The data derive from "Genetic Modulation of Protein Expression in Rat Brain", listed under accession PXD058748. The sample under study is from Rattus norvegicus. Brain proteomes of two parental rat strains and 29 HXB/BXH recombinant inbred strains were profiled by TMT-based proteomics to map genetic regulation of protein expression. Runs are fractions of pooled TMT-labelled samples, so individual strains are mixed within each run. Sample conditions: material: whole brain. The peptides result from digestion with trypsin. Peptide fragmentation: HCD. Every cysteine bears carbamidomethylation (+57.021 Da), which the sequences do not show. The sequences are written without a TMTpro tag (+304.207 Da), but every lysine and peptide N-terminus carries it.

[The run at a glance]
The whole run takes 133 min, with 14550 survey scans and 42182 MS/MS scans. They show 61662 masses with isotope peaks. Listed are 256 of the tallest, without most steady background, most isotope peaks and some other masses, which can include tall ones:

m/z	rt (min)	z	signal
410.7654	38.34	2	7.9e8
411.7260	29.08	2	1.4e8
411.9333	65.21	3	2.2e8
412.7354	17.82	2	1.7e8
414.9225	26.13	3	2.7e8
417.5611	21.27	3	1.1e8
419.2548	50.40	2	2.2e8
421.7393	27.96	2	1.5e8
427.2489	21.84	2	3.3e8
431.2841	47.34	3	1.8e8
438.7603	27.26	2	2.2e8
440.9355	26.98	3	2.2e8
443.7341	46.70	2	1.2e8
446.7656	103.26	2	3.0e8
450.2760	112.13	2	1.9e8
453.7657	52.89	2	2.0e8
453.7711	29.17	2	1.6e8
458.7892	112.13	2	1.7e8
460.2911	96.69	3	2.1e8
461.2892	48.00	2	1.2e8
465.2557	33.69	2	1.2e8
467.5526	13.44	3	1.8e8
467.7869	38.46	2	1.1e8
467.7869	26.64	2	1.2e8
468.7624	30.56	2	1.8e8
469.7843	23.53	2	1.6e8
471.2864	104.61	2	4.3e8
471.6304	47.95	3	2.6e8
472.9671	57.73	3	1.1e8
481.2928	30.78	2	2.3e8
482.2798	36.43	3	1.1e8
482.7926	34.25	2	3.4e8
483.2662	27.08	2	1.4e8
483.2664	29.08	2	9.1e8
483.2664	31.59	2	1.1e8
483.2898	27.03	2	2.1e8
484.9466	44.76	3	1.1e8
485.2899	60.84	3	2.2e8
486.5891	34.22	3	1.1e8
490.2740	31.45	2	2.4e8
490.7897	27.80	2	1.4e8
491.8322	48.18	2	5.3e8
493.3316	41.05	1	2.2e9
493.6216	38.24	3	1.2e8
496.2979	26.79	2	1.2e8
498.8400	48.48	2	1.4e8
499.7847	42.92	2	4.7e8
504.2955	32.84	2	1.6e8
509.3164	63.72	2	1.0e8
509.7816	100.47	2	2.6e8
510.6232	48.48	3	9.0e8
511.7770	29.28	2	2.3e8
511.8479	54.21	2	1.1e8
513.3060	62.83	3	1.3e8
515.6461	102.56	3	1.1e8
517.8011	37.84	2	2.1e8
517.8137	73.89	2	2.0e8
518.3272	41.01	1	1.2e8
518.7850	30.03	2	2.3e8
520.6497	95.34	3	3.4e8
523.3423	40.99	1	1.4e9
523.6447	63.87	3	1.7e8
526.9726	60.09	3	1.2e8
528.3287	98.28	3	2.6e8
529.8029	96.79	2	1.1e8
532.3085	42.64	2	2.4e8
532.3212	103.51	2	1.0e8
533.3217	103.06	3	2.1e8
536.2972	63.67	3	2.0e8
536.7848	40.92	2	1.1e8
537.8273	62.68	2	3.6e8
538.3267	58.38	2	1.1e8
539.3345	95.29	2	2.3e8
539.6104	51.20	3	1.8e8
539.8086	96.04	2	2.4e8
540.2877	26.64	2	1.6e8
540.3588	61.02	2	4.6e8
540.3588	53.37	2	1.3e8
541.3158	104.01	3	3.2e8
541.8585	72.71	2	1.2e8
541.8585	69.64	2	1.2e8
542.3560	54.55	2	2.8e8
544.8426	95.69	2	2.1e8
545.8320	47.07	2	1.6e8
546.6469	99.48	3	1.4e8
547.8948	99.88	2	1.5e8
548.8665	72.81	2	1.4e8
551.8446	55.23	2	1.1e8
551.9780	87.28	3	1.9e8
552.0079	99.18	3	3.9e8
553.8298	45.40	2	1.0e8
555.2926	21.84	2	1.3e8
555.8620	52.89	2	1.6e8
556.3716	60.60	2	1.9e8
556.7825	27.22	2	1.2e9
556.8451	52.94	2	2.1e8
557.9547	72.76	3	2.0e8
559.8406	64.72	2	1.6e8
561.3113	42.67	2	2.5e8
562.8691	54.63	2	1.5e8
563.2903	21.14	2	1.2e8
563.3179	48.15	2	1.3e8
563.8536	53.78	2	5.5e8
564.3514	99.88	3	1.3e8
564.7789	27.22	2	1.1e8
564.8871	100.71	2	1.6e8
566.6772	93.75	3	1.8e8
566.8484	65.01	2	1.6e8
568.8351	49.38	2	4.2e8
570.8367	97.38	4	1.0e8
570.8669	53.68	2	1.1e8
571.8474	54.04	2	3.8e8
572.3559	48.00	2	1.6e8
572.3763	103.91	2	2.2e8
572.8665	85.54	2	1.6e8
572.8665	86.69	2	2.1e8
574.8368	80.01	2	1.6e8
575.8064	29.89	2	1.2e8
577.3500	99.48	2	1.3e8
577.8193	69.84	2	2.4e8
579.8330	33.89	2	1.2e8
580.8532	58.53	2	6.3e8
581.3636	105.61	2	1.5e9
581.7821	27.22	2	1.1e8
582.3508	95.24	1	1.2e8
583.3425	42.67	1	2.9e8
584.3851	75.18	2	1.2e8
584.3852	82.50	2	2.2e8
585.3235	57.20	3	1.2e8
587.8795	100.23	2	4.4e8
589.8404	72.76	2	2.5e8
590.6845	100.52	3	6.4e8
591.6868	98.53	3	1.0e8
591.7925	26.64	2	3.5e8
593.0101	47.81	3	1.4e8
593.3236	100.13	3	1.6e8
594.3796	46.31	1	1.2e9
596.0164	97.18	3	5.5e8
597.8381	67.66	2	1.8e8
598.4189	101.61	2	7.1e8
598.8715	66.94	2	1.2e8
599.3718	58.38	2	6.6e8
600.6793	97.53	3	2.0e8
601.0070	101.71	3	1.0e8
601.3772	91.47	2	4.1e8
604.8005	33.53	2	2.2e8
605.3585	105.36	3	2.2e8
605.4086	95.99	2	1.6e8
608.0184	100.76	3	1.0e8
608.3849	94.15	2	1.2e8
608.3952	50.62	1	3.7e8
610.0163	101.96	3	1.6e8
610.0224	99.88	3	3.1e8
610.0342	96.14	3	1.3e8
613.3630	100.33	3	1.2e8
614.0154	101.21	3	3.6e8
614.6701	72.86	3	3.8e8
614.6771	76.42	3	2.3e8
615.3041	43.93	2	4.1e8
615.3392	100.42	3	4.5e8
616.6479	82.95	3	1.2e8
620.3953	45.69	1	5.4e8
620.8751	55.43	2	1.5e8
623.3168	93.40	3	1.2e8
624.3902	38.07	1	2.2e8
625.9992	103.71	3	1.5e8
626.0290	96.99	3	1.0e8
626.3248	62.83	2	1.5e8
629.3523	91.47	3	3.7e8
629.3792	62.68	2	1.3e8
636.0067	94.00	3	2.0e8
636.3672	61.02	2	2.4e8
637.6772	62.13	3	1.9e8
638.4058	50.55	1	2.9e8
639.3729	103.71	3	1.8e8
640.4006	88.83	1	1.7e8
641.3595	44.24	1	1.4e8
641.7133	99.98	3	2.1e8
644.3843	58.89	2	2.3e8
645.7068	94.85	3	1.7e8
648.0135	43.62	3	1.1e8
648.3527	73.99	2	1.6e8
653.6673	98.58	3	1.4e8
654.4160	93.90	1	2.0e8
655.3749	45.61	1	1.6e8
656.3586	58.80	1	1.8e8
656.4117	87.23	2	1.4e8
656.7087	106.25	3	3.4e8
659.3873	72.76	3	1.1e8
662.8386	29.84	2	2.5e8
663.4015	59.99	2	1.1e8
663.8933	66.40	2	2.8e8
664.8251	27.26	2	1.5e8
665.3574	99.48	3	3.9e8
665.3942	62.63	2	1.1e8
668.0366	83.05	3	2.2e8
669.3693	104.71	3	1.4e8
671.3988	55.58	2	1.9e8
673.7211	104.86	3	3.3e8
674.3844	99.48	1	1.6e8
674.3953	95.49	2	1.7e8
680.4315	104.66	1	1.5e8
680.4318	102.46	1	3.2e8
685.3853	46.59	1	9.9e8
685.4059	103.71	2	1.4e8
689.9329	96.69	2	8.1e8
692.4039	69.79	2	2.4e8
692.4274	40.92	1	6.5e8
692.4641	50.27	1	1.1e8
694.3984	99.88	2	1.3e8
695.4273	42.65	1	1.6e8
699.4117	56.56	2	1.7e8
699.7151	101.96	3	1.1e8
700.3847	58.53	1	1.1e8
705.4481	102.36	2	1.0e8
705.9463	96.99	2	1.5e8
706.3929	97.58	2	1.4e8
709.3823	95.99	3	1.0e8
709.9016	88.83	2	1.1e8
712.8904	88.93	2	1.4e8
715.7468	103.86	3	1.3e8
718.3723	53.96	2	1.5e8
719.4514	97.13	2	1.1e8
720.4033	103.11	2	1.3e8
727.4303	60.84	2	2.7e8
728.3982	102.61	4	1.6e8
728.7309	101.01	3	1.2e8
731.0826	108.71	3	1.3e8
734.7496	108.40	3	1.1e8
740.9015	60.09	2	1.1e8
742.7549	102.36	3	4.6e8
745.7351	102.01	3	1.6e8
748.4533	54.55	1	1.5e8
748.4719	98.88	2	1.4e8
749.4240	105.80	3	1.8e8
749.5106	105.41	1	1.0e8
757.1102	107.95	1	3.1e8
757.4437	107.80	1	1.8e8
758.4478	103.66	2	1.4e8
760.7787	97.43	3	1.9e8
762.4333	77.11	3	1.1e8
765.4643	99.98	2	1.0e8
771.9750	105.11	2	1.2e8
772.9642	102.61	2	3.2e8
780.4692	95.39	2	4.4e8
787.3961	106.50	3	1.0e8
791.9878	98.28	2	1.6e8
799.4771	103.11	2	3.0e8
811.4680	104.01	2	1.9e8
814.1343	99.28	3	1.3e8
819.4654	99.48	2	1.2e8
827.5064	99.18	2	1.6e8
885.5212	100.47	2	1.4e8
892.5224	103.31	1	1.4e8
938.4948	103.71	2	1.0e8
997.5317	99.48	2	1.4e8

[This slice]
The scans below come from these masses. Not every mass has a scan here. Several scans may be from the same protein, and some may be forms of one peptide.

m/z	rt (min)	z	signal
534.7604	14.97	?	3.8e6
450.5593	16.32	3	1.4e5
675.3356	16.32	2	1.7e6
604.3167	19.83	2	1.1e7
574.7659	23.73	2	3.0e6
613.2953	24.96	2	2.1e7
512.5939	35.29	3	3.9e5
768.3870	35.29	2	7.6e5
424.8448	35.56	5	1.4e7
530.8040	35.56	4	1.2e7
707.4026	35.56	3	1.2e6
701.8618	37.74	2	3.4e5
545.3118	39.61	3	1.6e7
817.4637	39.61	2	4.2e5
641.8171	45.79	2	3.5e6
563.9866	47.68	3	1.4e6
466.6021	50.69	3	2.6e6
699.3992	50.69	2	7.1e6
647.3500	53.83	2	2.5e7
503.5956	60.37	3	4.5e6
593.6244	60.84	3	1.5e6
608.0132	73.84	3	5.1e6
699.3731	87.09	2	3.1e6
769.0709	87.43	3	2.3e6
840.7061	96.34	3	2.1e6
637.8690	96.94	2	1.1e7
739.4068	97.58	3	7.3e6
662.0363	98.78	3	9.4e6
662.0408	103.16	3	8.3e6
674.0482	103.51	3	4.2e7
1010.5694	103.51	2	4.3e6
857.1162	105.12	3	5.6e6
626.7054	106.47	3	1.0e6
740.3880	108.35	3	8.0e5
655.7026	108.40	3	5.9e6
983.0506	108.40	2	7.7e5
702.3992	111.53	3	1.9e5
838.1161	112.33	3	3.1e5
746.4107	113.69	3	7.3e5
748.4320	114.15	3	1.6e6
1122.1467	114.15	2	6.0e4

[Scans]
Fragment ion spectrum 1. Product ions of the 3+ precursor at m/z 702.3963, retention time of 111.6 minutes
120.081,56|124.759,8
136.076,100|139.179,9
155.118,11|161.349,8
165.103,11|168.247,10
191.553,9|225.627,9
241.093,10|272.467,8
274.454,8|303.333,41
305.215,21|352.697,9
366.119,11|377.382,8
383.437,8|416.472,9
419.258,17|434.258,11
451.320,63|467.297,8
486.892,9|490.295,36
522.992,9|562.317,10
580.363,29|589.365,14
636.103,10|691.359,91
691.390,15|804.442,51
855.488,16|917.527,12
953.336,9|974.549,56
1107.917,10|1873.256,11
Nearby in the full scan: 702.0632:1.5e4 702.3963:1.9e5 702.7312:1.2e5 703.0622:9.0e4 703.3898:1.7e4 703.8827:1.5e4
Fragment annotation: 120.081 -> imm F | 136.076 -> imm Y | 305.215 -> whole tag | 434.258 -> b1 | 451.320 -> y1 | 562.317 -> b2 | 580.363 -> y2 | 691.359 -> b3 | 691.390 -> y3-NH3 | 804.442 -> b4 | 855.488 -> y4 | 917.527 -> b5 | 974.549 -> b6
Putative IDs:
1. EQELLGYLFQEK | 99%

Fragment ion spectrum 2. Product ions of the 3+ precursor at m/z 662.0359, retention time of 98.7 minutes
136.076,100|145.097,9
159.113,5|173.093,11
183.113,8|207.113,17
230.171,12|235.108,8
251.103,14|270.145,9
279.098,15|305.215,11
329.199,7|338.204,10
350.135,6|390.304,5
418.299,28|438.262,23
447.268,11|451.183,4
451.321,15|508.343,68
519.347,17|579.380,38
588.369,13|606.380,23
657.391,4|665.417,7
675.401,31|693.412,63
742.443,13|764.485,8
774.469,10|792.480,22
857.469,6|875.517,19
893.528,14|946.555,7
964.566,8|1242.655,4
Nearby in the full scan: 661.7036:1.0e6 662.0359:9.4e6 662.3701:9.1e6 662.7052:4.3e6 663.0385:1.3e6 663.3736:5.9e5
Fragment annotation: 136.076 -> imm Y | 145.097 -> internal-TA-CO | 173.093 -> internal-TA | 207.113 -> internal-AY-CO | 235.108 -> internal-AY | 251.103 -> internal-YD-CO | 279.098 -> internal-YD | 305.215 -> whole tag | 350.135 -> internal-AYD | 390.304 -> a1 | 418.299 -> b1 | 451.183 -> internal-TAYD | 451.321 -> y1 | 508.343 -> y2 | 519.347 -> b2 | 579.380 -> y3 | 588.369 -> b3-H2O | 606.380 -> b3 | 665.417 -> a4 | 675.401 -> b4-H2O | 693.412 -> b4 | 742.443 -> y4 | 764.485 -> a5 | 774.469 -> b5-H2O | 792.480 -> b5 | 857.469 -> y5 | 875.517 -> b6-H2O | 893.528 -> b6 | 946.555 -> b7-H2O | 964.566 -> b7 | 1242.655 -> b9
Putative IDs:
1. LTSSVTAYDYAGK | 99%

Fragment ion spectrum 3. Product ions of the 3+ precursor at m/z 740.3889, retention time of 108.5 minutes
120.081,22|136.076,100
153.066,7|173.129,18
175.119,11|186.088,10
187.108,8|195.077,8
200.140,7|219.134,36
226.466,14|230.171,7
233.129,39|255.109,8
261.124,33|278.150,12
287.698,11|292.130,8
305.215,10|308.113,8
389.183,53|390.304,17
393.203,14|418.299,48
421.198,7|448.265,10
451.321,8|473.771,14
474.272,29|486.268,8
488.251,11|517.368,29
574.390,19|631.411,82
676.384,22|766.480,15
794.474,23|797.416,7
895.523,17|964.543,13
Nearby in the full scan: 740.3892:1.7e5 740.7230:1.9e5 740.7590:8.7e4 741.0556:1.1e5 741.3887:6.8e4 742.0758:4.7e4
Fragment annotation: 175.119 -> y1 | 305.215 -> whole tag | 390.304 -> a1 | 418.299 -> b1 | 676.384 -> b3
Putative IDs:
1. IEELEGQLDQLTQENR | 60%

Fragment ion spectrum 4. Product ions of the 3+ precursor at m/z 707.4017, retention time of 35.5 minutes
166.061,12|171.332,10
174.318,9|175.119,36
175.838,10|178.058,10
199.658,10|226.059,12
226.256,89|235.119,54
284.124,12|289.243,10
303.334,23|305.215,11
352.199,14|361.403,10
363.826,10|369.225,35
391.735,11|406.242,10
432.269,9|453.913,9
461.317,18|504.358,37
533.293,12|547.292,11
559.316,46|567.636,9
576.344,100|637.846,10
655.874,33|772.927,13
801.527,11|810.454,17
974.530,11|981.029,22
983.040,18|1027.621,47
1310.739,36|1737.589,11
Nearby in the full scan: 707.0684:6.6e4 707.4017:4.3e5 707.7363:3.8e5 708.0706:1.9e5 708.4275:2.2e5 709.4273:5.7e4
Fragment annotation: 175.119 -> y1 | 235.119 -> internal-PH | 284.124 -> internal-PGE | 305.215 -> whole tag | 352.199 -> y3-NH3 | 369.225 -> y3 | 461.317 -> b1 | 547.292 -> b7^2 | 559.316 -> b2-NH3 | 576.344 -> b2 | 655.874 -> y9^2 | 772.927 -> y11^2 | 801.527 -> y4 | 810.454 -> b4 | 1027.621 -> y6 | 1310.739 -> y9
Putative IDs:
1. RDPHPGEPEKPPR | 99%

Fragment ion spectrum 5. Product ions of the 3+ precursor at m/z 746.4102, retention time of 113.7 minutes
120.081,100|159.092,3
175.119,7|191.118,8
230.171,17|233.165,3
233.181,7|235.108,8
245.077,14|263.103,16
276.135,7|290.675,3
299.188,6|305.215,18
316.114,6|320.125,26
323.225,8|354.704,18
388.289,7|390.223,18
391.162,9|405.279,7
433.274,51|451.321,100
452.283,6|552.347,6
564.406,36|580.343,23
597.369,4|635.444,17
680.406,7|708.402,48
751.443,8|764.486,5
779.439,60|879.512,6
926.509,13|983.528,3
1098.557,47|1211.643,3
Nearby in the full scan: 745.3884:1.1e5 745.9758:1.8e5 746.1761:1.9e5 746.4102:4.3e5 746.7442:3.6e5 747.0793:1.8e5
Fragment annotation: 120.081 -> imm F | 235.108 -> internal-FD-CO | 245.077 -> internal-DE | 263.103 -> internal-FD | 276.135 -> internal-FQ | 305.215 -> whole tag | 316.114 -> internal-DEA | 320.125 -> internal-FGD | 391.162 -> internal-AFGD | 405.279 -> a1 | 433.274 -> b1 | 451.321 -> y1 | 552.347 -> a2 | 564.406 -> y2 | 580.343 -> b2 | 635.444 -> y3 | 680.406 -> a3 | 708.402 -> b3 | 751.443 -> a4 | 764.486 -> y4 | 779.439 -> b4 | 879.512 -> y5 | 926.509 -> b5 | 983.528 -> b6 | 1098.557 -> b7 | 1211.643 -> b8
Putative IDs:
1. QFQAFGDLFDEAIK | 99%

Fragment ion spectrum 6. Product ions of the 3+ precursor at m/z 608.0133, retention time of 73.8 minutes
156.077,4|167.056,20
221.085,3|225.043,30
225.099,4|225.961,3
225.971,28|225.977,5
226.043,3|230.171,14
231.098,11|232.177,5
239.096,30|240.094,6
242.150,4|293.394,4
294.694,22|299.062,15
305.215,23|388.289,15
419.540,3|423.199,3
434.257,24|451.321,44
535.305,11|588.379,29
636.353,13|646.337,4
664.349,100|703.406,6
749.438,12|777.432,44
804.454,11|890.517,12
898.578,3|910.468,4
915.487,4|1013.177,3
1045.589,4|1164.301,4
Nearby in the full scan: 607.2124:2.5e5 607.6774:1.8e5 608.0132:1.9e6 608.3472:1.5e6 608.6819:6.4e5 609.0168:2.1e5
Fragment annotation: 231.098 -> internal-TE | 242.150 -> internal-LQ | 294.694 -> y2^2 | 305.215 -> whole tag | 434.257 -> b1 | 451.321 -> y1 | 535.305 -> b2 | 588.379 -> y2 | 636.353 -> a3 | 646.337 -> b3-H2O | 664.349 -> b3 | 703.406 -> y3 | 749.438 -> a4 | 777.432 -> b4 | 804.454 -> y4 | 890.517 -> b5 | 915.487 -> y5-NH3 | 1045.589 -> y6
Putative IDs:
1. ETEILQTDHK | 99%

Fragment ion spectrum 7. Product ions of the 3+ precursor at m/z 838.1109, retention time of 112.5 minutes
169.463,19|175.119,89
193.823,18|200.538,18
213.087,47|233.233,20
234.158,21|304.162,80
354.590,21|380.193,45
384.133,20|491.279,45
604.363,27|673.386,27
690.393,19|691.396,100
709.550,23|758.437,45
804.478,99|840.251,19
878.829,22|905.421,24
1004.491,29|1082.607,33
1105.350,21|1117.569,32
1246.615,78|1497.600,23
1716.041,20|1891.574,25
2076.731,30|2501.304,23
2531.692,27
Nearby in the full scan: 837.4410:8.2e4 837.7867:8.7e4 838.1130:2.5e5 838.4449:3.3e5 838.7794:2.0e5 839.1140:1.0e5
Fragment annotation: 175.119 -> y1 | 213.087 -> internal-PD | 304.162 -> y2 | 380.193 -> internal-LHE | 491.279 -> b2 | 604.363 -> b3 | 673.386 -> b4-H2O | 691.396 -> b4 | 804.478 -> b5 | 905.421 -> y7 | 1004.491 -> y8 | 1117.569 -> y9 | 1246.615 -> y10
Putative IDs:
1. ADLSIPDLHEIVTEELEER | 99%

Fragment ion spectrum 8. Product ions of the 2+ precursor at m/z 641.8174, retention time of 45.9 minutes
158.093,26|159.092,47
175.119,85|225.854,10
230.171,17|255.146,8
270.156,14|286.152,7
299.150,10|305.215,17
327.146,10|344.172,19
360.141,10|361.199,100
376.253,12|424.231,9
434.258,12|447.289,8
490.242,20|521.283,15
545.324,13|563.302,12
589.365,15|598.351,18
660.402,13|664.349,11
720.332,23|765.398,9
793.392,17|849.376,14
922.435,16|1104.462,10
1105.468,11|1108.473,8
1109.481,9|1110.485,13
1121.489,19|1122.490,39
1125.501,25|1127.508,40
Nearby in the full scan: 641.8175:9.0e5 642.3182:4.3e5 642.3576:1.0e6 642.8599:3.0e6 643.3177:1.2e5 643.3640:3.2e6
Fragment annotation: 158.093 -> y1-NH3 | 159.092 -> imm W | 175.119 -> y1 | 305.215 -> whole tag | 344.172 -> y2-NH3 | 360.141 -> internal-ETE | 361.199 -> y2 | 434.258 -> b1 | 490.242 -> y3 | 563.302 -> b2 | 664.349 -> b3 | 720.332 -> y5 | 765.398 -> a4 | 793.392 -> b4 | 849.376 -> y6 | 922.435 -> b5
Putative IDs:
1. EETEEWR | 99%

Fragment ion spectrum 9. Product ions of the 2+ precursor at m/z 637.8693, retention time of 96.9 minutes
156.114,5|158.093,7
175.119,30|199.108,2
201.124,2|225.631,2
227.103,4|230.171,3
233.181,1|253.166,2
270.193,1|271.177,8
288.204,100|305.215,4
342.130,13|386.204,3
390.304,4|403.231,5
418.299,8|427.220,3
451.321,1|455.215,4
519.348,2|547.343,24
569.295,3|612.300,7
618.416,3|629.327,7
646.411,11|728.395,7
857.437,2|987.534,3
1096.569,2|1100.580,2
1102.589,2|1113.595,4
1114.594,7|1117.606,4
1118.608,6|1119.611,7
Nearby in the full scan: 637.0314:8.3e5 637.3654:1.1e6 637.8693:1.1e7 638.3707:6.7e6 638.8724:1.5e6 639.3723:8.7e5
Fragment annotation: 158.093 -> y1-NH3 | 175.119 -> y1 | 199.108 -> internal-PE-CO | 227.103 -> internal-PE | 270.193 -> y2-H2O | 271.177 -> y2-NH3 | 288.204 -> y2 | 305.215 -> whole tag | 342.130 -> internal-PED | 386.204 -> y3-NH3 | 390.304 -> a1 | 403.231 -> y3 | 418.299 -> b1 | 455.215 -> internal-EVPE | 519.348 -> a2 | 547.343 -> b2 | 612.300 -> y5-NH3 | 618.416 -> a3 | 629.327 -> y5 | 646.411 -> b3 | 728.395 -> y6 | 857.437 -> y7 | 987.534 -> b6
Putative IDs:
1. LEVPEDLR | 75%
2. LEVPEDIR | 20%
Mass alone cannot separate the I and L versions.

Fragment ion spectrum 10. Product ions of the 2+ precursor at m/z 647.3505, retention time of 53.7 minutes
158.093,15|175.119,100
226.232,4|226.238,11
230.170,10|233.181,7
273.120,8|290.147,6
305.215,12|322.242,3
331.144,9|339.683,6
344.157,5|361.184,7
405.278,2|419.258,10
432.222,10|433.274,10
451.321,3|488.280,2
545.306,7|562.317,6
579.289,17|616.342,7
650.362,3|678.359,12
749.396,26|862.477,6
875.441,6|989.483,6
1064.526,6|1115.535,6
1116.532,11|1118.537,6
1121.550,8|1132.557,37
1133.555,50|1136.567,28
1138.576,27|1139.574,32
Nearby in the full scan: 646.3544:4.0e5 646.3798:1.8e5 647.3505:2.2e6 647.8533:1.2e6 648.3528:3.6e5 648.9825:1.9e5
Fragment annotation: 158.093 -> y1-NH3 | 175.119 -> y1 | 273.120 -> y2-NH3 | 290.147 -> y2 | 305.215 -> whole tag | 331.144 -> internal-CVA | 344.157 -> y3-NH3 | 361.184 -> y3 | 419.258 -> b1 | 432.222 -> y4 | 545.306 -> y5 | 579.289 -> b2 | 616.342 -> y6 | 650.362 -> a3 | 678.359 -> b3 | 749.396 -> b4 | 862.477 -> b5 | 875.441 -> y8
Putative IDs:
1. NCVAIAADR | 99%

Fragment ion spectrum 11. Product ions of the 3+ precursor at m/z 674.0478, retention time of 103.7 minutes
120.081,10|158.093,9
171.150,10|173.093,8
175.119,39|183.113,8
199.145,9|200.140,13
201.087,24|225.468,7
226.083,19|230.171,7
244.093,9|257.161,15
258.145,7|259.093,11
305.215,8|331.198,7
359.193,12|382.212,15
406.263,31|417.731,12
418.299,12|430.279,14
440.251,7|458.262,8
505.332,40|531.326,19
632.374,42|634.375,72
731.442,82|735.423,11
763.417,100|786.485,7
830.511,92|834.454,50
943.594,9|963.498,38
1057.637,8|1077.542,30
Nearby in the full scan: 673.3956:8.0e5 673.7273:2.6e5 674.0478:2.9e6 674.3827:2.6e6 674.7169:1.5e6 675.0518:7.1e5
Fragment annotation: 158.093 -> y1-NH3 | 171.150 -> internal-VV-CO | 173.093 -> internal-EA-CO | 175.119 -> y1 | 199.145 -> internal-VV | 201.087 -> internal-EA | 226.083 -> internal-EN-H2O | 244.093 -> internal-EN | 257.161 -> y2-NH3 | 258.145 -> internal-TGV | 259.093 -> internal-EE | 305.215 -> whole tag | 359.193 -> internal-VTTG | 406.263 -> b1 | 430.279 -> y4 | 505.332 -> b2 | 531.326 -> y5 | 632.374 -> y6 | 634.375 -> b3 | 731.442 -> y7 | 735.423 -> a4 | 763.417 -> b4 | 830.511 -> y8 | 834.454 -> b5 | 943.594 -> y9 | 963.498 -> b6 | 1057.637 -> y10 | 1077.542 -> b7
Putative IDs:
1. TVEEAENIVVTTGVVR | 99%

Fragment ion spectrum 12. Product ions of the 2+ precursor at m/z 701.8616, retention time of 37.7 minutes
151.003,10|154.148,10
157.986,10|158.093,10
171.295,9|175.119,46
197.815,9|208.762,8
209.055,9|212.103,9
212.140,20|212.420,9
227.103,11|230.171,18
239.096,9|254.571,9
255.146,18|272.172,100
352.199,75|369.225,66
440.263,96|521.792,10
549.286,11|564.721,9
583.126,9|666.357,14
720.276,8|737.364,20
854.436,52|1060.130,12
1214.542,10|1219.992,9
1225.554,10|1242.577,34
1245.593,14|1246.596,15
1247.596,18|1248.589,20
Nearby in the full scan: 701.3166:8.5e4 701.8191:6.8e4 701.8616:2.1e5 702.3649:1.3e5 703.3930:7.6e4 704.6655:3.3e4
Fragment annotation: 158.093 -> y1-NH3 | 175.119 -> y1 | 227.103 -> internal-PE | 255.146 -> y2-NH3 | 272.172 -> y2 | 352.199 -> y3-NH3 | 369.225 -> y3 | 440.263 -> y4 | 549.286 -> b2 | 666.357 -> y6 | 737.364 -> b4 | 854.436 -> y8
Putative IDs:
1. EDTSPEAPPR | 95%

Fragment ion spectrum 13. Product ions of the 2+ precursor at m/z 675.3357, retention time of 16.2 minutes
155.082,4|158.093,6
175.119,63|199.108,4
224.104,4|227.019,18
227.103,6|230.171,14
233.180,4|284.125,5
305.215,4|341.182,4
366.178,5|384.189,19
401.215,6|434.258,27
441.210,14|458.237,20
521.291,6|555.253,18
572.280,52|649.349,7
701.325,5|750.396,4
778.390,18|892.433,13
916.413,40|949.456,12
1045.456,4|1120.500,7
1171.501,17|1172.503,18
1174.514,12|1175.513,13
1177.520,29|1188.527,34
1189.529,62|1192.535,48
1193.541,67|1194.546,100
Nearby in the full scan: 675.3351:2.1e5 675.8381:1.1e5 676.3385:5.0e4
Fragment annotation: 155.082 -> internal-GP | 158.093 -> y1-NH3 | 175.119 -> y1 | 199.108 -> internal-PE-CO | 227.103 -> internal-PE | 284.125 -> internal-GPE | 305.215 -> whole tag | 384.189 -> y3-NH3 | 401.215 -> y3 | 434.258 -> b1 | 441.210 -> y4-NH3 | 458.237 -> y4 | 521.291 -> b2 | 555.253 -> y5-NH3 | 572.280 -> y5 | 649.349 -> b3 | 701.325 -> y6 | 750.396 -> a4 | 778.390 -> b4 | 892.433 -> b5 | 916.413 -> y8 | 949.456 -> b6
Putative IDs:
1. ESQENGPER | 99%

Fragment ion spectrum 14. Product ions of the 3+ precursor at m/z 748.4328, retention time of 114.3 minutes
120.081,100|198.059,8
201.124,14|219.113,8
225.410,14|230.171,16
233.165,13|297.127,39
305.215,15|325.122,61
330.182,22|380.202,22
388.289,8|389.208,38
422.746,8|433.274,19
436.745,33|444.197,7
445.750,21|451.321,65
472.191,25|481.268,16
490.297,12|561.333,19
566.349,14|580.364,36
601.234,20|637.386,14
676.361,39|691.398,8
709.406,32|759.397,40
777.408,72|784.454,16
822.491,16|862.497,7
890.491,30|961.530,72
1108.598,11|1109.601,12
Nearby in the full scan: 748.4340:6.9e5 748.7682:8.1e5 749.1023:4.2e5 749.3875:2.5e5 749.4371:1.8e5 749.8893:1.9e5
Fragment annotation: 120.081 -> imm F | 201.124 -> internal-IS | 219.113 -> internal-AF | 305.215 -> whole tag | 433.274 -> b1 | 451.321 -> y1 | 490.297 -> b2 | 561.333 -> b3 | 580.364 -> y2 | 676.361 -> b4 | 691.398 -> y3-H2O | 709.406 -> y3 | 759.397 -> b5-H2O | 777.408 -> b5 | 822.491 -> y4 | 862.497 -> a6 | 890.491 -> b6 | 961.530 -> b7 | 1108.598 -> b8 | 1109.601 -> b8 iso1
Putative IDs:
1. QGADTLAFISLLEEK | 95%

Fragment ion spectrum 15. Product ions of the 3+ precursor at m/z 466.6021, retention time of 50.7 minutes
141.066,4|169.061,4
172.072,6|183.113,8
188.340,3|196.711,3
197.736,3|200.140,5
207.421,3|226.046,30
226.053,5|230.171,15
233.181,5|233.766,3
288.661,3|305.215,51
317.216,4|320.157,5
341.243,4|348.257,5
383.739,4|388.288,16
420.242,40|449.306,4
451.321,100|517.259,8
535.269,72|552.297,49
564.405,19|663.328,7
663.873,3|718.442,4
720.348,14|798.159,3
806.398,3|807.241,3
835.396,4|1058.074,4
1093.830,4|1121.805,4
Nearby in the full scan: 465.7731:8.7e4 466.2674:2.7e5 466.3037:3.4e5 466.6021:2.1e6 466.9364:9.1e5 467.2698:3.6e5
Fragment annotation: 172.072 -> internal-GN | 305.215 -> whole tag | 420.242 -> b1 | 451.321 -> y1 | 517.259 -> b2-H2O | 535.269 -> b2 | 564.405 -> y2 | 663.328 -> b3 | 718.442 -> y4-NH3 | 720.348 -> b4
Putative IDs:
1. DDQGNLK | 99%

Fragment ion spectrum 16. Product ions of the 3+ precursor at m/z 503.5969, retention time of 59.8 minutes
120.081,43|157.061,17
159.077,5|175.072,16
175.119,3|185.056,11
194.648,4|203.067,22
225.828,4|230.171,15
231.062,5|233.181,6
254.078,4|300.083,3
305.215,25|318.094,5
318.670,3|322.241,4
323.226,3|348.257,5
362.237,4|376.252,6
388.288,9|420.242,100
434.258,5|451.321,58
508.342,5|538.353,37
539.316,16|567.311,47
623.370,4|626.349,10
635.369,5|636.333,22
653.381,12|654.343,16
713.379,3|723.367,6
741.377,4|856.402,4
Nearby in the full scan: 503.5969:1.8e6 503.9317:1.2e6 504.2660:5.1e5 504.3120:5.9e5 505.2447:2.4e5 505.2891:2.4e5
Fragment annotation: 120.081 -> imm F | 157.061 -> internal-SS-H2O | 175.072 -> internal-SS | 185.056 -> internal-SD-H2O | 203.067 -> internal-SD | 231.062 -> internal-DD | 300.083 -> internal-SDD-H2O | 305.215 -> whole tag | 318.094 -> internal-SDD | 420.242 -> b1 | 451.321 -> y1 | 538.353 -> y2 | 539.316 -> a2 | 567.311 -> b2 | 626.349 -> a3 | 635.369 -> y3-H2O | 636.333 -> b3-H2O | 653.381 -> y3 | 654.343 -> b3 | 713.379 -> a4 | 723.367 -> b4-H2O | 741.377 -> b4 | 856.402 -> b5
Putative IDs:
1. DFSSDDSK | 99%

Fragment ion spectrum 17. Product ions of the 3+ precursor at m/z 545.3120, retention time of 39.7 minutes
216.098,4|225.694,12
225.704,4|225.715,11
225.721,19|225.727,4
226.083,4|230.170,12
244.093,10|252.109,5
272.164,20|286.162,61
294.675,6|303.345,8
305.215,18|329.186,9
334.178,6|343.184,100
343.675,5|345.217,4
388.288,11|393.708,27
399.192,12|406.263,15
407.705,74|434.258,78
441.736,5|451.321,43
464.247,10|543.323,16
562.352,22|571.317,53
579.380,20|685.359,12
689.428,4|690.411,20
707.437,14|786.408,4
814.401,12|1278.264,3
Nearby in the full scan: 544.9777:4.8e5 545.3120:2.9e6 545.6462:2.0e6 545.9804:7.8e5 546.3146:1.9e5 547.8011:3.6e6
Fragment annotation: 216.098 -> internal-NE-CO | 226.083 -> internal-NE-H2O | 244.093 -> internal-NE | 252.109 -> internal-HN | 286.162 -> b2^2 | 305.215 -> whole tag | 334.178 -> b3-H2O^2 | 343.184 -> b3^2 | 399.192 -> b4-NH3^2 | 406.263 -> a1 | 407.705 -> b4^2 | 434.258 -> b1 | 451.321 -> y1 | 464.247 -> b5^2 | 543.323 -> a2 | 562.352 -> y2-NH3 | 571.317 -> b2 | 579.380 -> y2 | 685.359 -> b3 | 689.428 -> y3-H2O | 690.411 -> y3-NH3 | 707.437 -> y3 | 786.408 -> a4 | 814.401 -> b4
Putative IDs:
1. EHNELQQK | 99%

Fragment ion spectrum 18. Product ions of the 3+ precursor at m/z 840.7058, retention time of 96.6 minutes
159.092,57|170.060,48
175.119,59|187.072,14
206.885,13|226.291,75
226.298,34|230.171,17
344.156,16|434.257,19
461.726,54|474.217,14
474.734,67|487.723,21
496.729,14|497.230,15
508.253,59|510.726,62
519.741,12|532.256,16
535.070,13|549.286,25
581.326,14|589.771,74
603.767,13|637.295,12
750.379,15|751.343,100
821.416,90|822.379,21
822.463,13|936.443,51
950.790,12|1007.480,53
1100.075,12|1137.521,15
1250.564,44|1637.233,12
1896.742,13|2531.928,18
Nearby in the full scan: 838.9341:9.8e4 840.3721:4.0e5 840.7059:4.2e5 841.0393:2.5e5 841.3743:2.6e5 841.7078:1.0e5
Fragment annotation: 159.092 -> imm W | 175.119 -> y1 | 187.072 -> internal-DA | 344.156 -> y3-NH3 | 434.257 -> b1 | 508.253 -> y4 | 549.286 -> b2 | 637.295 -> y5 | 750.379 -> y6 | 751.343 -> b4 | 821.416 -> y7 | 822.379 -> b5 | 936.443 -> y8 | 1007.480 -> y9 | 1250.564 -> y11
Putative IDs:
1. EDSDAM[Oxidation]DWNEADALEFGER | 90%

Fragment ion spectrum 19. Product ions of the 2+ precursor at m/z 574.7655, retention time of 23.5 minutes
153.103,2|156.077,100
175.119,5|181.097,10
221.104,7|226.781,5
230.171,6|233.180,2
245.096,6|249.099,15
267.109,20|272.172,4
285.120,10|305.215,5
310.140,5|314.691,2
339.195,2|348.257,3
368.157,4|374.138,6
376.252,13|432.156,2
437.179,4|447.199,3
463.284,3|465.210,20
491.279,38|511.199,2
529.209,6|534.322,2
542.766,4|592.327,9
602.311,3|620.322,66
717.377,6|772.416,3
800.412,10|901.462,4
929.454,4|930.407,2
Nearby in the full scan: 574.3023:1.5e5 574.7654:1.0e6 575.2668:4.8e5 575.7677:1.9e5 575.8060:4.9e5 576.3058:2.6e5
Fragment annotation: 156.077 -> y1 | 245.096 -> internal-PM[Oxidation] | 267.109 -> y2-H2O | 285.120 -> y2 | 305.215 -> whole tag | 348.257 -> a1 | 368.157 -> y3-CH4SO | 374.138 -> internal-EPM[Oxidation] | 376.252 -> b1 | 432.156 -> y3 | 463.284 -> a2 | 465.210 -> y4-CH4SO | 491.279 -> b2 | 511.199 -> y4-H2O | 529.209 -> y4 | 542.766 -> precursor-CH4SO^2 | 592.327 -> a3 | 602.311 -> b3-H2O | 620.322 -> b3 | 717.377 -> b4 | 800.412 -> b5-CH4SO | 929.454 -> b6-CH4SO
Putative IDs:
1. ADEPM[Oxidation]EH | 99%

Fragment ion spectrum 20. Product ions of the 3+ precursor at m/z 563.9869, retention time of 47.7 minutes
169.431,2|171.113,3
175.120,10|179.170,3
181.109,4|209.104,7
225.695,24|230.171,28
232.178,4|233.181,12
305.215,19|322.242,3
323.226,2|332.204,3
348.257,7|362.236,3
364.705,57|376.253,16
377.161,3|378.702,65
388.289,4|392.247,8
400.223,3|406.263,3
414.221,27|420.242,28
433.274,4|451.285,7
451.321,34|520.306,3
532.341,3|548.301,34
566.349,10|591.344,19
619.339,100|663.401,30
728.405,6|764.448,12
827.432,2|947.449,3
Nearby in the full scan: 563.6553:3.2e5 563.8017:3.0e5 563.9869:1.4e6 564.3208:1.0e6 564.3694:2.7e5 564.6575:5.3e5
Fragment annotation: 171.113 -> internal-AV | 181.109 -> internal-AH-CO | 209.104 -> internal-AH | 305.215 -> whole tag | 332.204 -> y3^2 | 378.702 -> b4^2 | 392.247 -> a1 | 414.221 -> b5^2 | 420.242 -> b1 | 451.321 -> y1 | 520.306 -> a2 | 548.301 -> b2 | 566.349 -> y2 | 591.344 -> a3 | 619.339 -> b3 | 663.401 -> y3 | 764.448 -> y4 | 827.432 -> b5
Putative IDs:
1. DQAHAVTPDK | 99%

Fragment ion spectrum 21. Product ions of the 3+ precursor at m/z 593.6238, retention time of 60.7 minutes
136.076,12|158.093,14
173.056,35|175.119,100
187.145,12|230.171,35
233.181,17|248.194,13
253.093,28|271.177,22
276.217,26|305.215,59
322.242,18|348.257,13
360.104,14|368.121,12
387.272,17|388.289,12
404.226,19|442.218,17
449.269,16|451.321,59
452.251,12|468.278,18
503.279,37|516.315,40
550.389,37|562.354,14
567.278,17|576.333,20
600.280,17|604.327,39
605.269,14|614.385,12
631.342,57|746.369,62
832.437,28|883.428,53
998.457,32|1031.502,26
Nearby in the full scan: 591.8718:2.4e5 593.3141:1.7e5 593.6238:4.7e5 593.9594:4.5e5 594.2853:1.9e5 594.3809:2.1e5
Fragment annotation: 158.093 -> y1-NH3 | 175.119 -> y1 | 253.093 -> internal-DH | 271.177 -> y2-NH3 | 305.215 -> whole tag | 360.104 -> internal-DDE | 368.121 -> internal-DHD | 387.272 -> y3 | 442.218 -> y7^2 | 452.251 -> b1 | 503.279 -> b2-CH4SO | 516.315 -> y4 | 567.278 -> b2 | 604.327 -> b3-CH4SO | 631.342 -> y5 | 746.369 -> y6 | 832.437 -> b5-CH4SO | 883.428 -> y7 | 998.457 -> y8
Putative IDs:
1. M[Oxidation]DTIDHDDEVIR | 99%

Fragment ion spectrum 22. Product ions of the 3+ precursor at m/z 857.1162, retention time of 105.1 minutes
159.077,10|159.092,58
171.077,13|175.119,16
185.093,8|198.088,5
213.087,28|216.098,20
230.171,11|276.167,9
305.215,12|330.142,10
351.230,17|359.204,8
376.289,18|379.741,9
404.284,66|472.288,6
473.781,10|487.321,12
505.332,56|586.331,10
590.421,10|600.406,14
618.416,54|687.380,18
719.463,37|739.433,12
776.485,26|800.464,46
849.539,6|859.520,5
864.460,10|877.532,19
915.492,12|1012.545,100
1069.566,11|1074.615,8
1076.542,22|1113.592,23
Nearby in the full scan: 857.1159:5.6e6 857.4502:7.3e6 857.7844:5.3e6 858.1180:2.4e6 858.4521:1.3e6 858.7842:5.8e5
Fragment annotation: 159.077 -> internal-TG | 159.092 -> imm W | 175.119 -> y1 | 185.093 -> internal-PD-CO | 198.088 -> internal-SQ-H2O | 213.087 -> internal-PD | 216.098 -> internal-SQ | 276.167 -> y2 | 305.215 -> whole tag | 330.142 -> internal-SQN | 359.204 -> y3-CH4SO | 376.289 -> a1 | 404.284 -> b1 | 472.288 -> y4-CH4SO | 487.321 -> b2-H2O | 505.332 -> b2 | 586.331 -> y5-CH4SO | 590.421 -> a3 | 600.406 -> b3-H2O | 618.416 -> b3 | 687.380 -> y6-CH4SO | 719.463 -> b4 | 776.485 -> b5 | 800.464 -> y7-CH4SO | 849.539 -> a6 | 859.520 -> b6-H2O | 864.460 -> y7 | 877.532 -> b6 | 915.492 -> y8-CH4SO | 1012.545 -> y9-CH4SO | 1074.615 -> b8-H2O | 1076.542 -> y9 | 1113.592 -> y10-CH4SO
Putative IDs:
1. VTITGTSQNWTPDLTNLM[Oxidation]TR | 99%

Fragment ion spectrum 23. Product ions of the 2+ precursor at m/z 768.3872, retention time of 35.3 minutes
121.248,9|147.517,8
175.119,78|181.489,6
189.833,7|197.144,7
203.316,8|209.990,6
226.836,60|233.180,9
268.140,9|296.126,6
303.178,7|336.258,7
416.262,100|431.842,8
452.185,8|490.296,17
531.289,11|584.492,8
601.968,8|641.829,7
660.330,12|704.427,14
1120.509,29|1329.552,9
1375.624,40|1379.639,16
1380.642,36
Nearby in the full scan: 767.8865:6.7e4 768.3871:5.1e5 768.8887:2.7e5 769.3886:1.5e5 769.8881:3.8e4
Fragment annotation: 175.119 -> y1 | 303.178 -> y2 | 416.262 -> y3 | 490.296 -> b2 | 531.289 -> y4 | 660.330 -> y5 | 1120.509 -> b7
Putative IDs:
1. GQQEEEDLQR | 99%

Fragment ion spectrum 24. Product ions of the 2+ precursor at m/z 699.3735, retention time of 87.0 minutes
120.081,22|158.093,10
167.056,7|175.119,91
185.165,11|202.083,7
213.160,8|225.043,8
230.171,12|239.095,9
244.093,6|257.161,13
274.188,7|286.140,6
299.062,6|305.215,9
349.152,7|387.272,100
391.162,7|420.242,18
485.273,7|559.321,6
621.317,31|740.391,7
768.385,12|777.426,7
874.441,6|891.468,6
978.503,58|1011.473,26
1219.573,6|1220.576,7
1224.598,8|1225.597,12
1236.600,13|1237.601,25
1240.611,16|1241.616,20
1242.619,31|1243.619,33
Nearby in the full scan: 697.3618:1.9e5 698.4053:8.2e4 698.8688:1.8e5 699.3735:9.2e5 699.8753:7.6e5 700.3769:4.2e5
Fragment annotation: 120.081 -> imm F | 158.093 -> y1-NH3 | 175.119 -> y1 | 185.165 -> internal-LV-CO | 202.083 -> internal-SN | 213.160 -> internal-LV | 244.093 -> internal-AGD | 257.161 -> y2-NH3 | 274.188 -> y2 | 286.140 -> internal-GDL | 305.215 -> whole tag | 349.152 -> internal-SNF | 387.272 -> y3 | 391.162 -> internal-FAGD | 420.242 -> b1 | 485.273 -> y4-NH3 | 559.321 -> y5 | 621.317 -> b3 | 740.391 -> a4 | 768.385 -> b4 | 777.426 -> y7 | 874.441 -> y8-NH3 | 891.468 -> y8 | 978.503 -> y9 | 1011.473 -> b7
Putative IDs:
1. DSNFAGDLVR | 99%

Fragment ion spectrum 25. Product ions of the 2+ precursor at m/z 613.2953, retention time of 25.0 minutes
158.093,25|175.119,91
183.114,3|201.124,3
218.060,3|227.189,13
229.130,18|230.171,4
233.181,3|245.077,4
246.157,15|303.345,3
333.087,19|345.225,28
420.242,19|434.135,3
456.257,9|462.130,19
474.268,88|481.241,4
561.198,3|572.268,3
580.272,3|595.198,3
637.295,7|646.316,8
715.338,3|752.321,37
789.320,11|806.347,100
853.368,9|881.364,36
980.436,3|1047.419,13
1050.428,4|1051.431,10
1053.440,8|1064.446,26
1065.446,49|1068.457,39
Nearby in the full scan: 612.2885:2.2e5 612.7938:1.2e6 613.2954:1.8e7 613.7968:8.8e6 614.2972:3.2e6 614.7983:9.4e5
Fragment annotation: 158.093 -> y1-NH3 | 175.119 -> y1 | 218.060 -> internal-CG | 229.130 -> y2-NH3 | 245.077 -> internal-DE | 246.157 -> y2 | 333.087 -> internal-CGD | 345.225 -> y3 | 420.242 -> b1 | 456.257 -> y4-H2O | 462.130 -> internal-CGDE | 474.268 -> y4 | 572.268 -> y5-NH3 | 580.272 -> b2 | 637.295 -> b3 | 646.316 -> y6 | 752.321 -> b4 | 789.320 -> y7-NH3 | 806.347 -> y7 | 853.368 -> a5 | 881.364 -> b5 | 980.436 -> b6
Putative IDs:
1. DCGDEVAR | 99%

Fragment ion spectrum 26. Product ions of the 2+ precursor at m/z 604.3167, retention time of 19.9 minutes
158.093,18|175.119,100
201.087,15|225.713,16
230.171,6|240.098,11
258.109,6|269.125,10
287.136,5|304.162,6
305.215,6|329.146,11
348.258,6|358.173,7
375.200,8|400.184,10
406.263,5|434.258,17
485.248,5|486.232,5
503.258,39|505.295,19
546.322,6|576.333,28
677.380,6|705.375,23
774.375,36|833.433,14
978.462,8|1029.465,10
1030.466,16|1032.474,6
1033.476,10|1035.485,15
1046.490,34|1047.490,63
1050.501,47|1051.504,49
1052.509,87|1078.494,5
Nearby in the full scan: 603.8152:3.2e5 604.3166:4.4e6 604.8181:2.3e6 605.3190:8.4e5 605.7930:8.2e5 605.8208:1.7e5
Fragment annotation: 158.093 -> y1-NH3 | 175.119 -> y1 | 201.087 -> internal-AE | 240.098 -> internal-EQ-H2O | 258.109 -> internal-EQ | 287.136 -> y2-NH3 | 304.162 -> y2 | 305.215 -> whole tag | 329.146 -> internal-AEQ | 358.173 -> y3-NH3 | 375.200 -> y3 | 400.184 -> internal-AAEQ | 406.263 -> a1 | 434.258 -> b1 | 485.248 -> y4-H2O | 486.232 -> y4-NH3 | 503.258 -> y4 | 505.295 -> b2 | 576.333 -> b3 | 677.380 -> a4 | 705.375 -> b4 | 774.375 -> y7 | 833.433 -> b5
Putative IDs:
1. EAAEQAER | 99%

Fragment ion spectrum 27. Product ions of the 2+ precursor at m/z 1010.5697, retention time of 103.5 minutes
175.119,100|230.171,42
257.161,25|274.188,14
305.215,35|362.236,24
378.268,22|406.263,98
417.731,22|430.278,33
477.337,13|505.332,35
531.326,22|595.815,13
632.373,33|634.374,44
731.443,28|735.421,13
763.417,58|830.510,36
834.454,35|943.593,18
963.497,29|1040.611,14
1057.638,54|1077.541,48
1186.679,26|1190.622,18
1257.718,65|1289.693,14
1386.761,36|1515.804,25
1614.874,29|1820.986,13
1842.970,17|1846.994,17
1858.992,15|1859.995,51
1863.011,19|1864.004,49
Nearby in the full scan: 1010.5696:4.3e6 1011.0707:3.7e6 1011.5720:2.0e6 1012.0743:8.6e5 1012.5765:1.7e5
Same neutral mass as scan 11, in a different charge state and at about the same time. Shared peaks include that scan's y1, y4, y5, y6, y7, y8, y9 and y10.
Fragment annotation: 175.119 -> y1 | 257.161 -> y2-NH3 | 274.188 -> y2 | 305.215 -> whole tag | 378.268 -> a1 | 406.263 -> b1 | 430.278 -> y4 | 477.337 -> a2 | 505.332 -> b2 | 531.326 -> y5 | 632.373 -> y6 | 634.374 -> b3 | 731.443 -> y7 | 735.421 -> a4 | 763.417 -> b4 | 830.510 -> y8 | 834.454 -> b5 | 943.593 -> y9 | 963.497 -> b6 | 1040.611 -> y10-NH3 | 1057.638 -> y10 | 1077.541 -> b7 | 1186.679 -> y11 | 1190.622 -> b8 | 1257.718 -> y12 | 1289.693 -> b9 | 1386.761 -> y13 | 1515.804 -> y14 | 1614.874 -> y15
Putative IDs:
1. TVEEAENIVVTTGVVR | 99%

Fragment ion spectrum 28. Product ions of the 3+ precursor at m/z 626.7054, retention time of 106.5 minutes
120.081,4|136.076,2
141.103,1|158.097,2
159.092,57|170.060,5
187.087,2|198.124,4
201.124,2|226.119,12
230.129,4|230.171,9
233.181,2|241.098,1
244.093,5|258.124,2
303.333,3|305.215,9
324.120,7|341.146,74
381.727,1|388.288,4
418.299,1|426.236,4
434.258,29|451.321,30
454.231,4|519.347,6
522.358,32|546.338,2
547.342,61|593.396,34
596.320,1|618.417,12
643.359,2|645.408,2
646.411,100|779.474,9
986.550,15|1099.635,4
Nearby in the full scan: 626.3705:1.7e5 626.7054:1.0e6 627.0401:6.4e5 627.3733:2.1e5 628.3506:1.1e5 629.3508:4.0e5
Fragment annotation: 159.092 -> imm W | 198.124 -> internal-PQ-CO | 226.119 -> internal-PQ | 230.129 -> internal-WA-CO | 244.093 -> internal-QD | 258.124 -> internal-WA | 305.215 -> whole tag | 341.146 -> internal-PQD | 381.727 -> y4-NH3^2 | 434.258 -> b1 | 451.321 -> y1 | 454.231 -> internal-PQDL | 519.347 -> a2 | 522.358 -> y2 | 547.342 -> b2 | 593.396 -> y3 | 618.417 -> a3 | 646.411 -> b3 | 779.474 -> y4 | 986.550 -> b6 | 1099.635 -> b7
Putative IDs:
1. ELVPQDLWAAK | 99%

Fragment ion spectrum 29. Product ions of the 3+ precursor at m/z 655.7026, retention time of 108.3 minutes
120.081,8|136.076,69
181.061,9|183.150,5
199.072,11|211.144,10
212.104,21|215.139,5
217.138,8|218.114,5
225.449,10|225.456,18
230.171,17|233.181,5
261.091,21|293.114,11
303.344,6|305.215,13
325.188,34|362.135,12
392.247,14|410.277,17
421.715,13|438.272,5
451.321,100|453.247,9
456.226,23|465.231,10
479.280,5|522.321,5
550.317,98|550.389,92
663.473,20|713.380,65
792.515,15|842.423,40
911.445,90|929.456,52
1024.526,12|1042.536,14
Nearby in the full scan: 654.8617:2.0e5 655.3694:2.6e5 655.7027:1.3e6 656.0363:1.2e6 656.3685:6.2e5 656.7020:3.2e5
Fragment annotation: 136.076 -> imm Y | 261.091 -> internal-ME | 293.114 -> internal-YE | 305.215 -> whole tag | 392.247 -> b1 | 451.321 -> y1 | 479.280 -> b2 | 522.321 -> a3 | 550.317 -> b3 | 550.389 -> y2 | 663.473 -> y3 | 713.380 -> b4 | 792.515 -> y4 | 842.423 -> b5 | 911.445 -> b6-H2O | 929.456 -> b6 | 1024.526 -> b7-H2O | 1042.536 -> b7
Putative IDs:
1. SSAYESLMEIVK | 99%

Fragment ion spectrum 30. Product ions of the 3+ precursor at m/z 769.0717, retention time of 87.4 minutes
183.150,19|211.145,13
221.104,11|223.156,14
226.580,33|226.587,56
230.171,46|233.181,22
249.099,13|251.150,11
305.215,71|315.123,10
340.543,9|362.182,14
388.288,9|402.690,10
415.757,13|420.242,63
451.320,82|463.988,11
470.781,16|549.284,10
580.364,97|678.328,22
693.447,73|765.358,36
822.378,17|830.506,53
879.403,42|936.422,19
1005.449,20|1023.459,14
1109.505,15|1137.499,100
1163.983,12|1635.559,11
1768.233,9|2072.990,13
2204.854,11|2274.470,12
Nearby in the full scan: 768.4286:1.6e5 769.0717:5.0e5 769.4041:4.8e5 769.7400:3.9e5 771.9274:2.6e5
Fragment annotation: 183.150 -> internal-PL-CO | 211.145 -> internal-PL | 223.156 -> internal-HL-CO | 251.150 -> internal-HL | 305.215 -> whole tag | 415.757 -> y4^2 | 420.242 -> b1 | 451.320 -> y1 | 470.781 -> y5-H2O^2 | 549.284 -> b2 | 580.364 -> y2 | 678.328 -> b3 | 693.447 -> y3 | 765.358 -> b4 | 822.378 -> b5 | 830.506 -> y4 | 879.403 -> b6 | 936.422 -> b7 | 1005.449 -> b8-H2O | 1023.459 -> b8 | 1109.505 -> a9 | 1137.499 -> b9
Putative IDs:
1. DEESGGGSNPLQHLEK | 99%

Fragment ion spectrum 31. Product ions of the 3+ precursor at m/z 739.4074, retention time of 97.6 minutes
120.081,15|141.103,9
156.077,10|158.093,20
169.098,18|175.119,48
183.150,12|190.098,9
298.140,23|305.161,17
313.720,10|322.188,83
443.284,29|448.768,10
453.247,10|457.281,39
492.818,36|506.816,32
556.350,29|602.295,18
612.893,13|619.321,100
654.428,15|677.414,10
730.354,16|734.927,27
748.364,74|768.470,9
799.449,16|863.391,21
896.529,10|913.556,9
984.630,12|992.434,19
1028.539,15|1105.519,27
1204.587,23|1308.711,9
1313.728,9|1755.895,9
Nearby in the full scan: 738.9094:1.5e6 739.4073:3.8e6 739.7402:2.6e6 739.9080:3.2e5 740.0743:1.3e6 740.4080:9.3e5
Fragment annotation: 120.081 -> imm F | 141.103 -> internal-PA-CO | 158.093 -> y1-NH3 | 169.098 -> internal-PA | 175.119 -> y1 | 298.140 -> internal-EPA | 305.161 -> y2-NH3 | 322.188 -> y2 | 448.768 -> b5-NH3^2 | 453.247 -> internal-PINQ | 457.281 -> b5^2 | 506.816 -> b6^2 | 556.350 -> b7^2 | 602.295 -> y5-NH3 | 612.893 -> b8^2 | 619.321 -> y5 | 654.428 -> b3-NH3 | 677.414 -> b9^2 | 730.354 -> y6-H2O | 734.927 -> b10^2 | 748.364 -> y6 | 768.470 -> b4-NH3 | 799.449 -> b11^2 | 863.391 -> y7 | 896.529 -> b5-NH3 | 913.556 -> b5 | 992.434 -> y8 | 1105.519 -> y9 | 1204.587 -> y10 | 1755.895 -> y15
Putative IDs:
1. RPINQVVLEDEPAEFR | 99%

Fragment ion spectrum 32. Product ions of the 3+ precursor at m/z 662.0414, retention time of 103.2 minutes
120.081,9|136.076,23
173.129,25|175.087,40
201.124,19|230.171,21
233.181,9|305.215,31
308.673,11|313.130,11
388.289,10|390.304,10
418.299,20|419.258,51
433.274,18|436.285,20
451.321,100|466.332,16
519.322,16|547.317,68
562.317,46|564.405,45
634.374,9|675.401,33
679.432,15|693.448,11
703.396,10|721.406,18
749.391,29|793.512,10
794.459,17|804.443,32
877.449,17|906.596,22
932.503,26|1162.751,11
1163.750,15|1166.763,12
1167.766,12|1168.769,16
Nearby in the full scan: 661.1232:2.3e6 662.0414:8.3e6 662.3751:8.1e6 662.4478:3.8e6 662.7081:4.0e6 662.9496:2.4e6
Fragment annotation: 305.215 -> whole tag | 433.274 -> b1 | 451.321 -> y1 | 562.317 -> b2 | 564.405 -> y2 | 675.401 -> b3 | 693.448 -> y3 | 804.443 -> b4 | 932.503 -> b5
Putative IDs:
1. QELEQMEVELK | 90%

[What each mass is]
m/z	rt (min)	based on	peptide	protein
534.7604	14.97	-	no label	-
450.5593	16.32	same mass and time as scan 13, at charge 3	ESQENGPER	Htatsf1
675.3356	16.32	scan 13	ESQENGPER	Htatsf1
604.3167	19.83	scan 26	EAAEQAER	Smarce1
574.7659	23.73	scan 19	ADEPM[Oxidation]EH	Psma1
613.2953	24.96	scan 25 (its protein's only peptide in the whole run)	DCGDEVAR	Mtarc2 (rests on one peptide)
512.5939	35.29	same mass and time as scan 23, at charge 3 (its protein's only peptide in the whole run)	GQQEEEDLQR	Ankrd13d (rests on one peptide)
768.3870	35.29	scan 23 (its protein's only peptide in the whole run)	GQQEEEDLQR	Ankrd13d (rests on one peptide)
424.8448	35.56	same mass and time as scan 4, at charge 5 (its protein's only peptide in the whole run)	RDPHPGEPEKPPR	Myef2 (rests on one peptide)
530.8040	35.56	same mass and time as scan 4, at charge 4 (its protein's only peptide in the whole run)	RDPHPGEPEKPPR	Myef2 (rests on one peptide)
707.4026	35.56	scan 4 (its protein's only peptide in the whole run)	RDPHPGEPEKPPR	Myef2 (rests on one peptide)
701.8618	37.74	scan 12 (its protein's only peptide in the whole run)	EDTSPEAPPR	Tnxb (rests on one peptide)
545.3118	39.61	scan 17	EHNELQQK	Daam1
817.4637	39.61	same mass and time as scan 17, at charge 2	EHNELQQK	Daam1
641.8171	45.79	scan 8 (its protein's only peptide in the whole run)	EETEEWR	Specc1 (rests on one peptide)
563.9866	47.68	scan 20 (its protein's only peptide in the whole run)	DQAHAVTPDK	Bicral (rests on one peptide)
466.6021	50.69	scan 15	DDQGNLK	Htatsf1
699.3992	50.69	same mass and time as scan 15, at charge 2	DDQGNLK	Htatsf1
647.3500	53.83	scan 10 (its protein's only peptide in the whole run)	NCVAIAADR	Psmb3 (rests on one peptide)
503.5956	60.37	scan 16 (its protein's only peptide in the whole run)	DFSSDDSK	Acap2 (rests on one peptide)
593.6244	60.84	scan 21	M[Oxidation]DTIDHDDEVIR	Usp9x
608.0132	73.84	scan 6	ETEILQTDHK	Ccdc88a
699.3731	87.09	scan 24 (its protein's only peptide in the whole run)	DSNFAGDLVR	Ddx42 (rests on one peptide)
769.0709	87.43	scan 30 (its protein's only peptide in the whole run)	DEESGGGSNPLQHLEK	Copg1 (rests on one peptide)
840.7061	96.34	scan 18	EDSDAM[Oxidation]DWNEADALEFGER	Omp
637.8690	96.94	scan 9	LEVPEDLR (I or L uncertain)	Fmr1
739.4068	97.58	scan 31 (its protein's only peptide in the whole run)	RPINQVVLEDEPAEFR	Robo2 (rests on one peptide)
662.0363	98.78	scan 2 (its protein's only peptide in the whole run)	LTSSVTAYDYAGK	Cytochrome c oxidase subunit 7A2-like, mitochondrial (A6H9M3) (rests on one peptide)
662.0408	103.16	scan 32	QELEQMEVELK	Ccdc88a
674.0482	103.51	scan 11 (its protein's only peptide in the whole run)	TVEEAENIVVTTGVVR	Sncg (rests on one peptide)
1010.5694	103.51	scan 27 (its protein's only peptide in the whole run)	TVEEAENIVVTTGVVR	Sncg (rests on one peptide)
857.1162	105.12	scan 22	VTITGTSQNWTPDLTNLM[Oxidation]TR	Omp
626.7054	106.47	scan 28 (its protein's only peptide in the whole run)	ELVPQDLWAAK	Ints10 (rests on one peptide)
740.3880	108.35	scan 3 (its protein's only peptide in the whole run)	IEELEGQLDQLTQENR (uncertain)	Iqsec2, if the peptide is right (rests on one peptide)
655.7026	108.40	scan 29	SSAYESLMEIVK	Kpnb1
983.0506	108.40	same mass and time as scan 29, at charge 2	SSAYESLMEIVK	Kpnb1
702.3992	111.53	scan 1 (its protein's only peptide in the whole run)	EQELLGYLFQEK	Anln (rests on one peptide)
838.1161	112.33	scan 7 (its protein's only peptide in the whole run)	ADLSIPDLHEIVTEELEER	Ralgapb (rests on one peptide)
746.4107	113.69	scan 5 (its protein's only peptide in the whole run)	QFQAFGDLFDEAIK	Trappc11 (rests on one peptide)
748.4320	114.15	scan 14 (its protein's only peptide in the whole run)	QGADTLAFISLLEEK	Mtx1 (rests on one peptide)
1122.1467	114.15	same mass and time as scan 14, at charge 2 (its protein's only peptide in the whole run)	QGADTLAFISLLEEK	Mtx1 (rests on one peptide)

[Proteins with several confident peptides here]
- Scans 6 and 32: 2 peptides of Coiled coil domain containing 88A (Ccdc88a, A0ABK0LW68). These scans cover residues 279-289 and 1260-1269 of its 2016 residues.
- Scans 13 and 15: 2 peptides of 17S U2 SnRNP complex component HTATSF1 (Htatsf1, A6KSQ2). These scans cover residues 175-181 and 510-518 of its 776 residues.
- Scans 18 and 22: 2 peptides of Olfactory marker protein (Omp, P08523). These scans cover residues 78-97 and 110-128 of its 163 residues.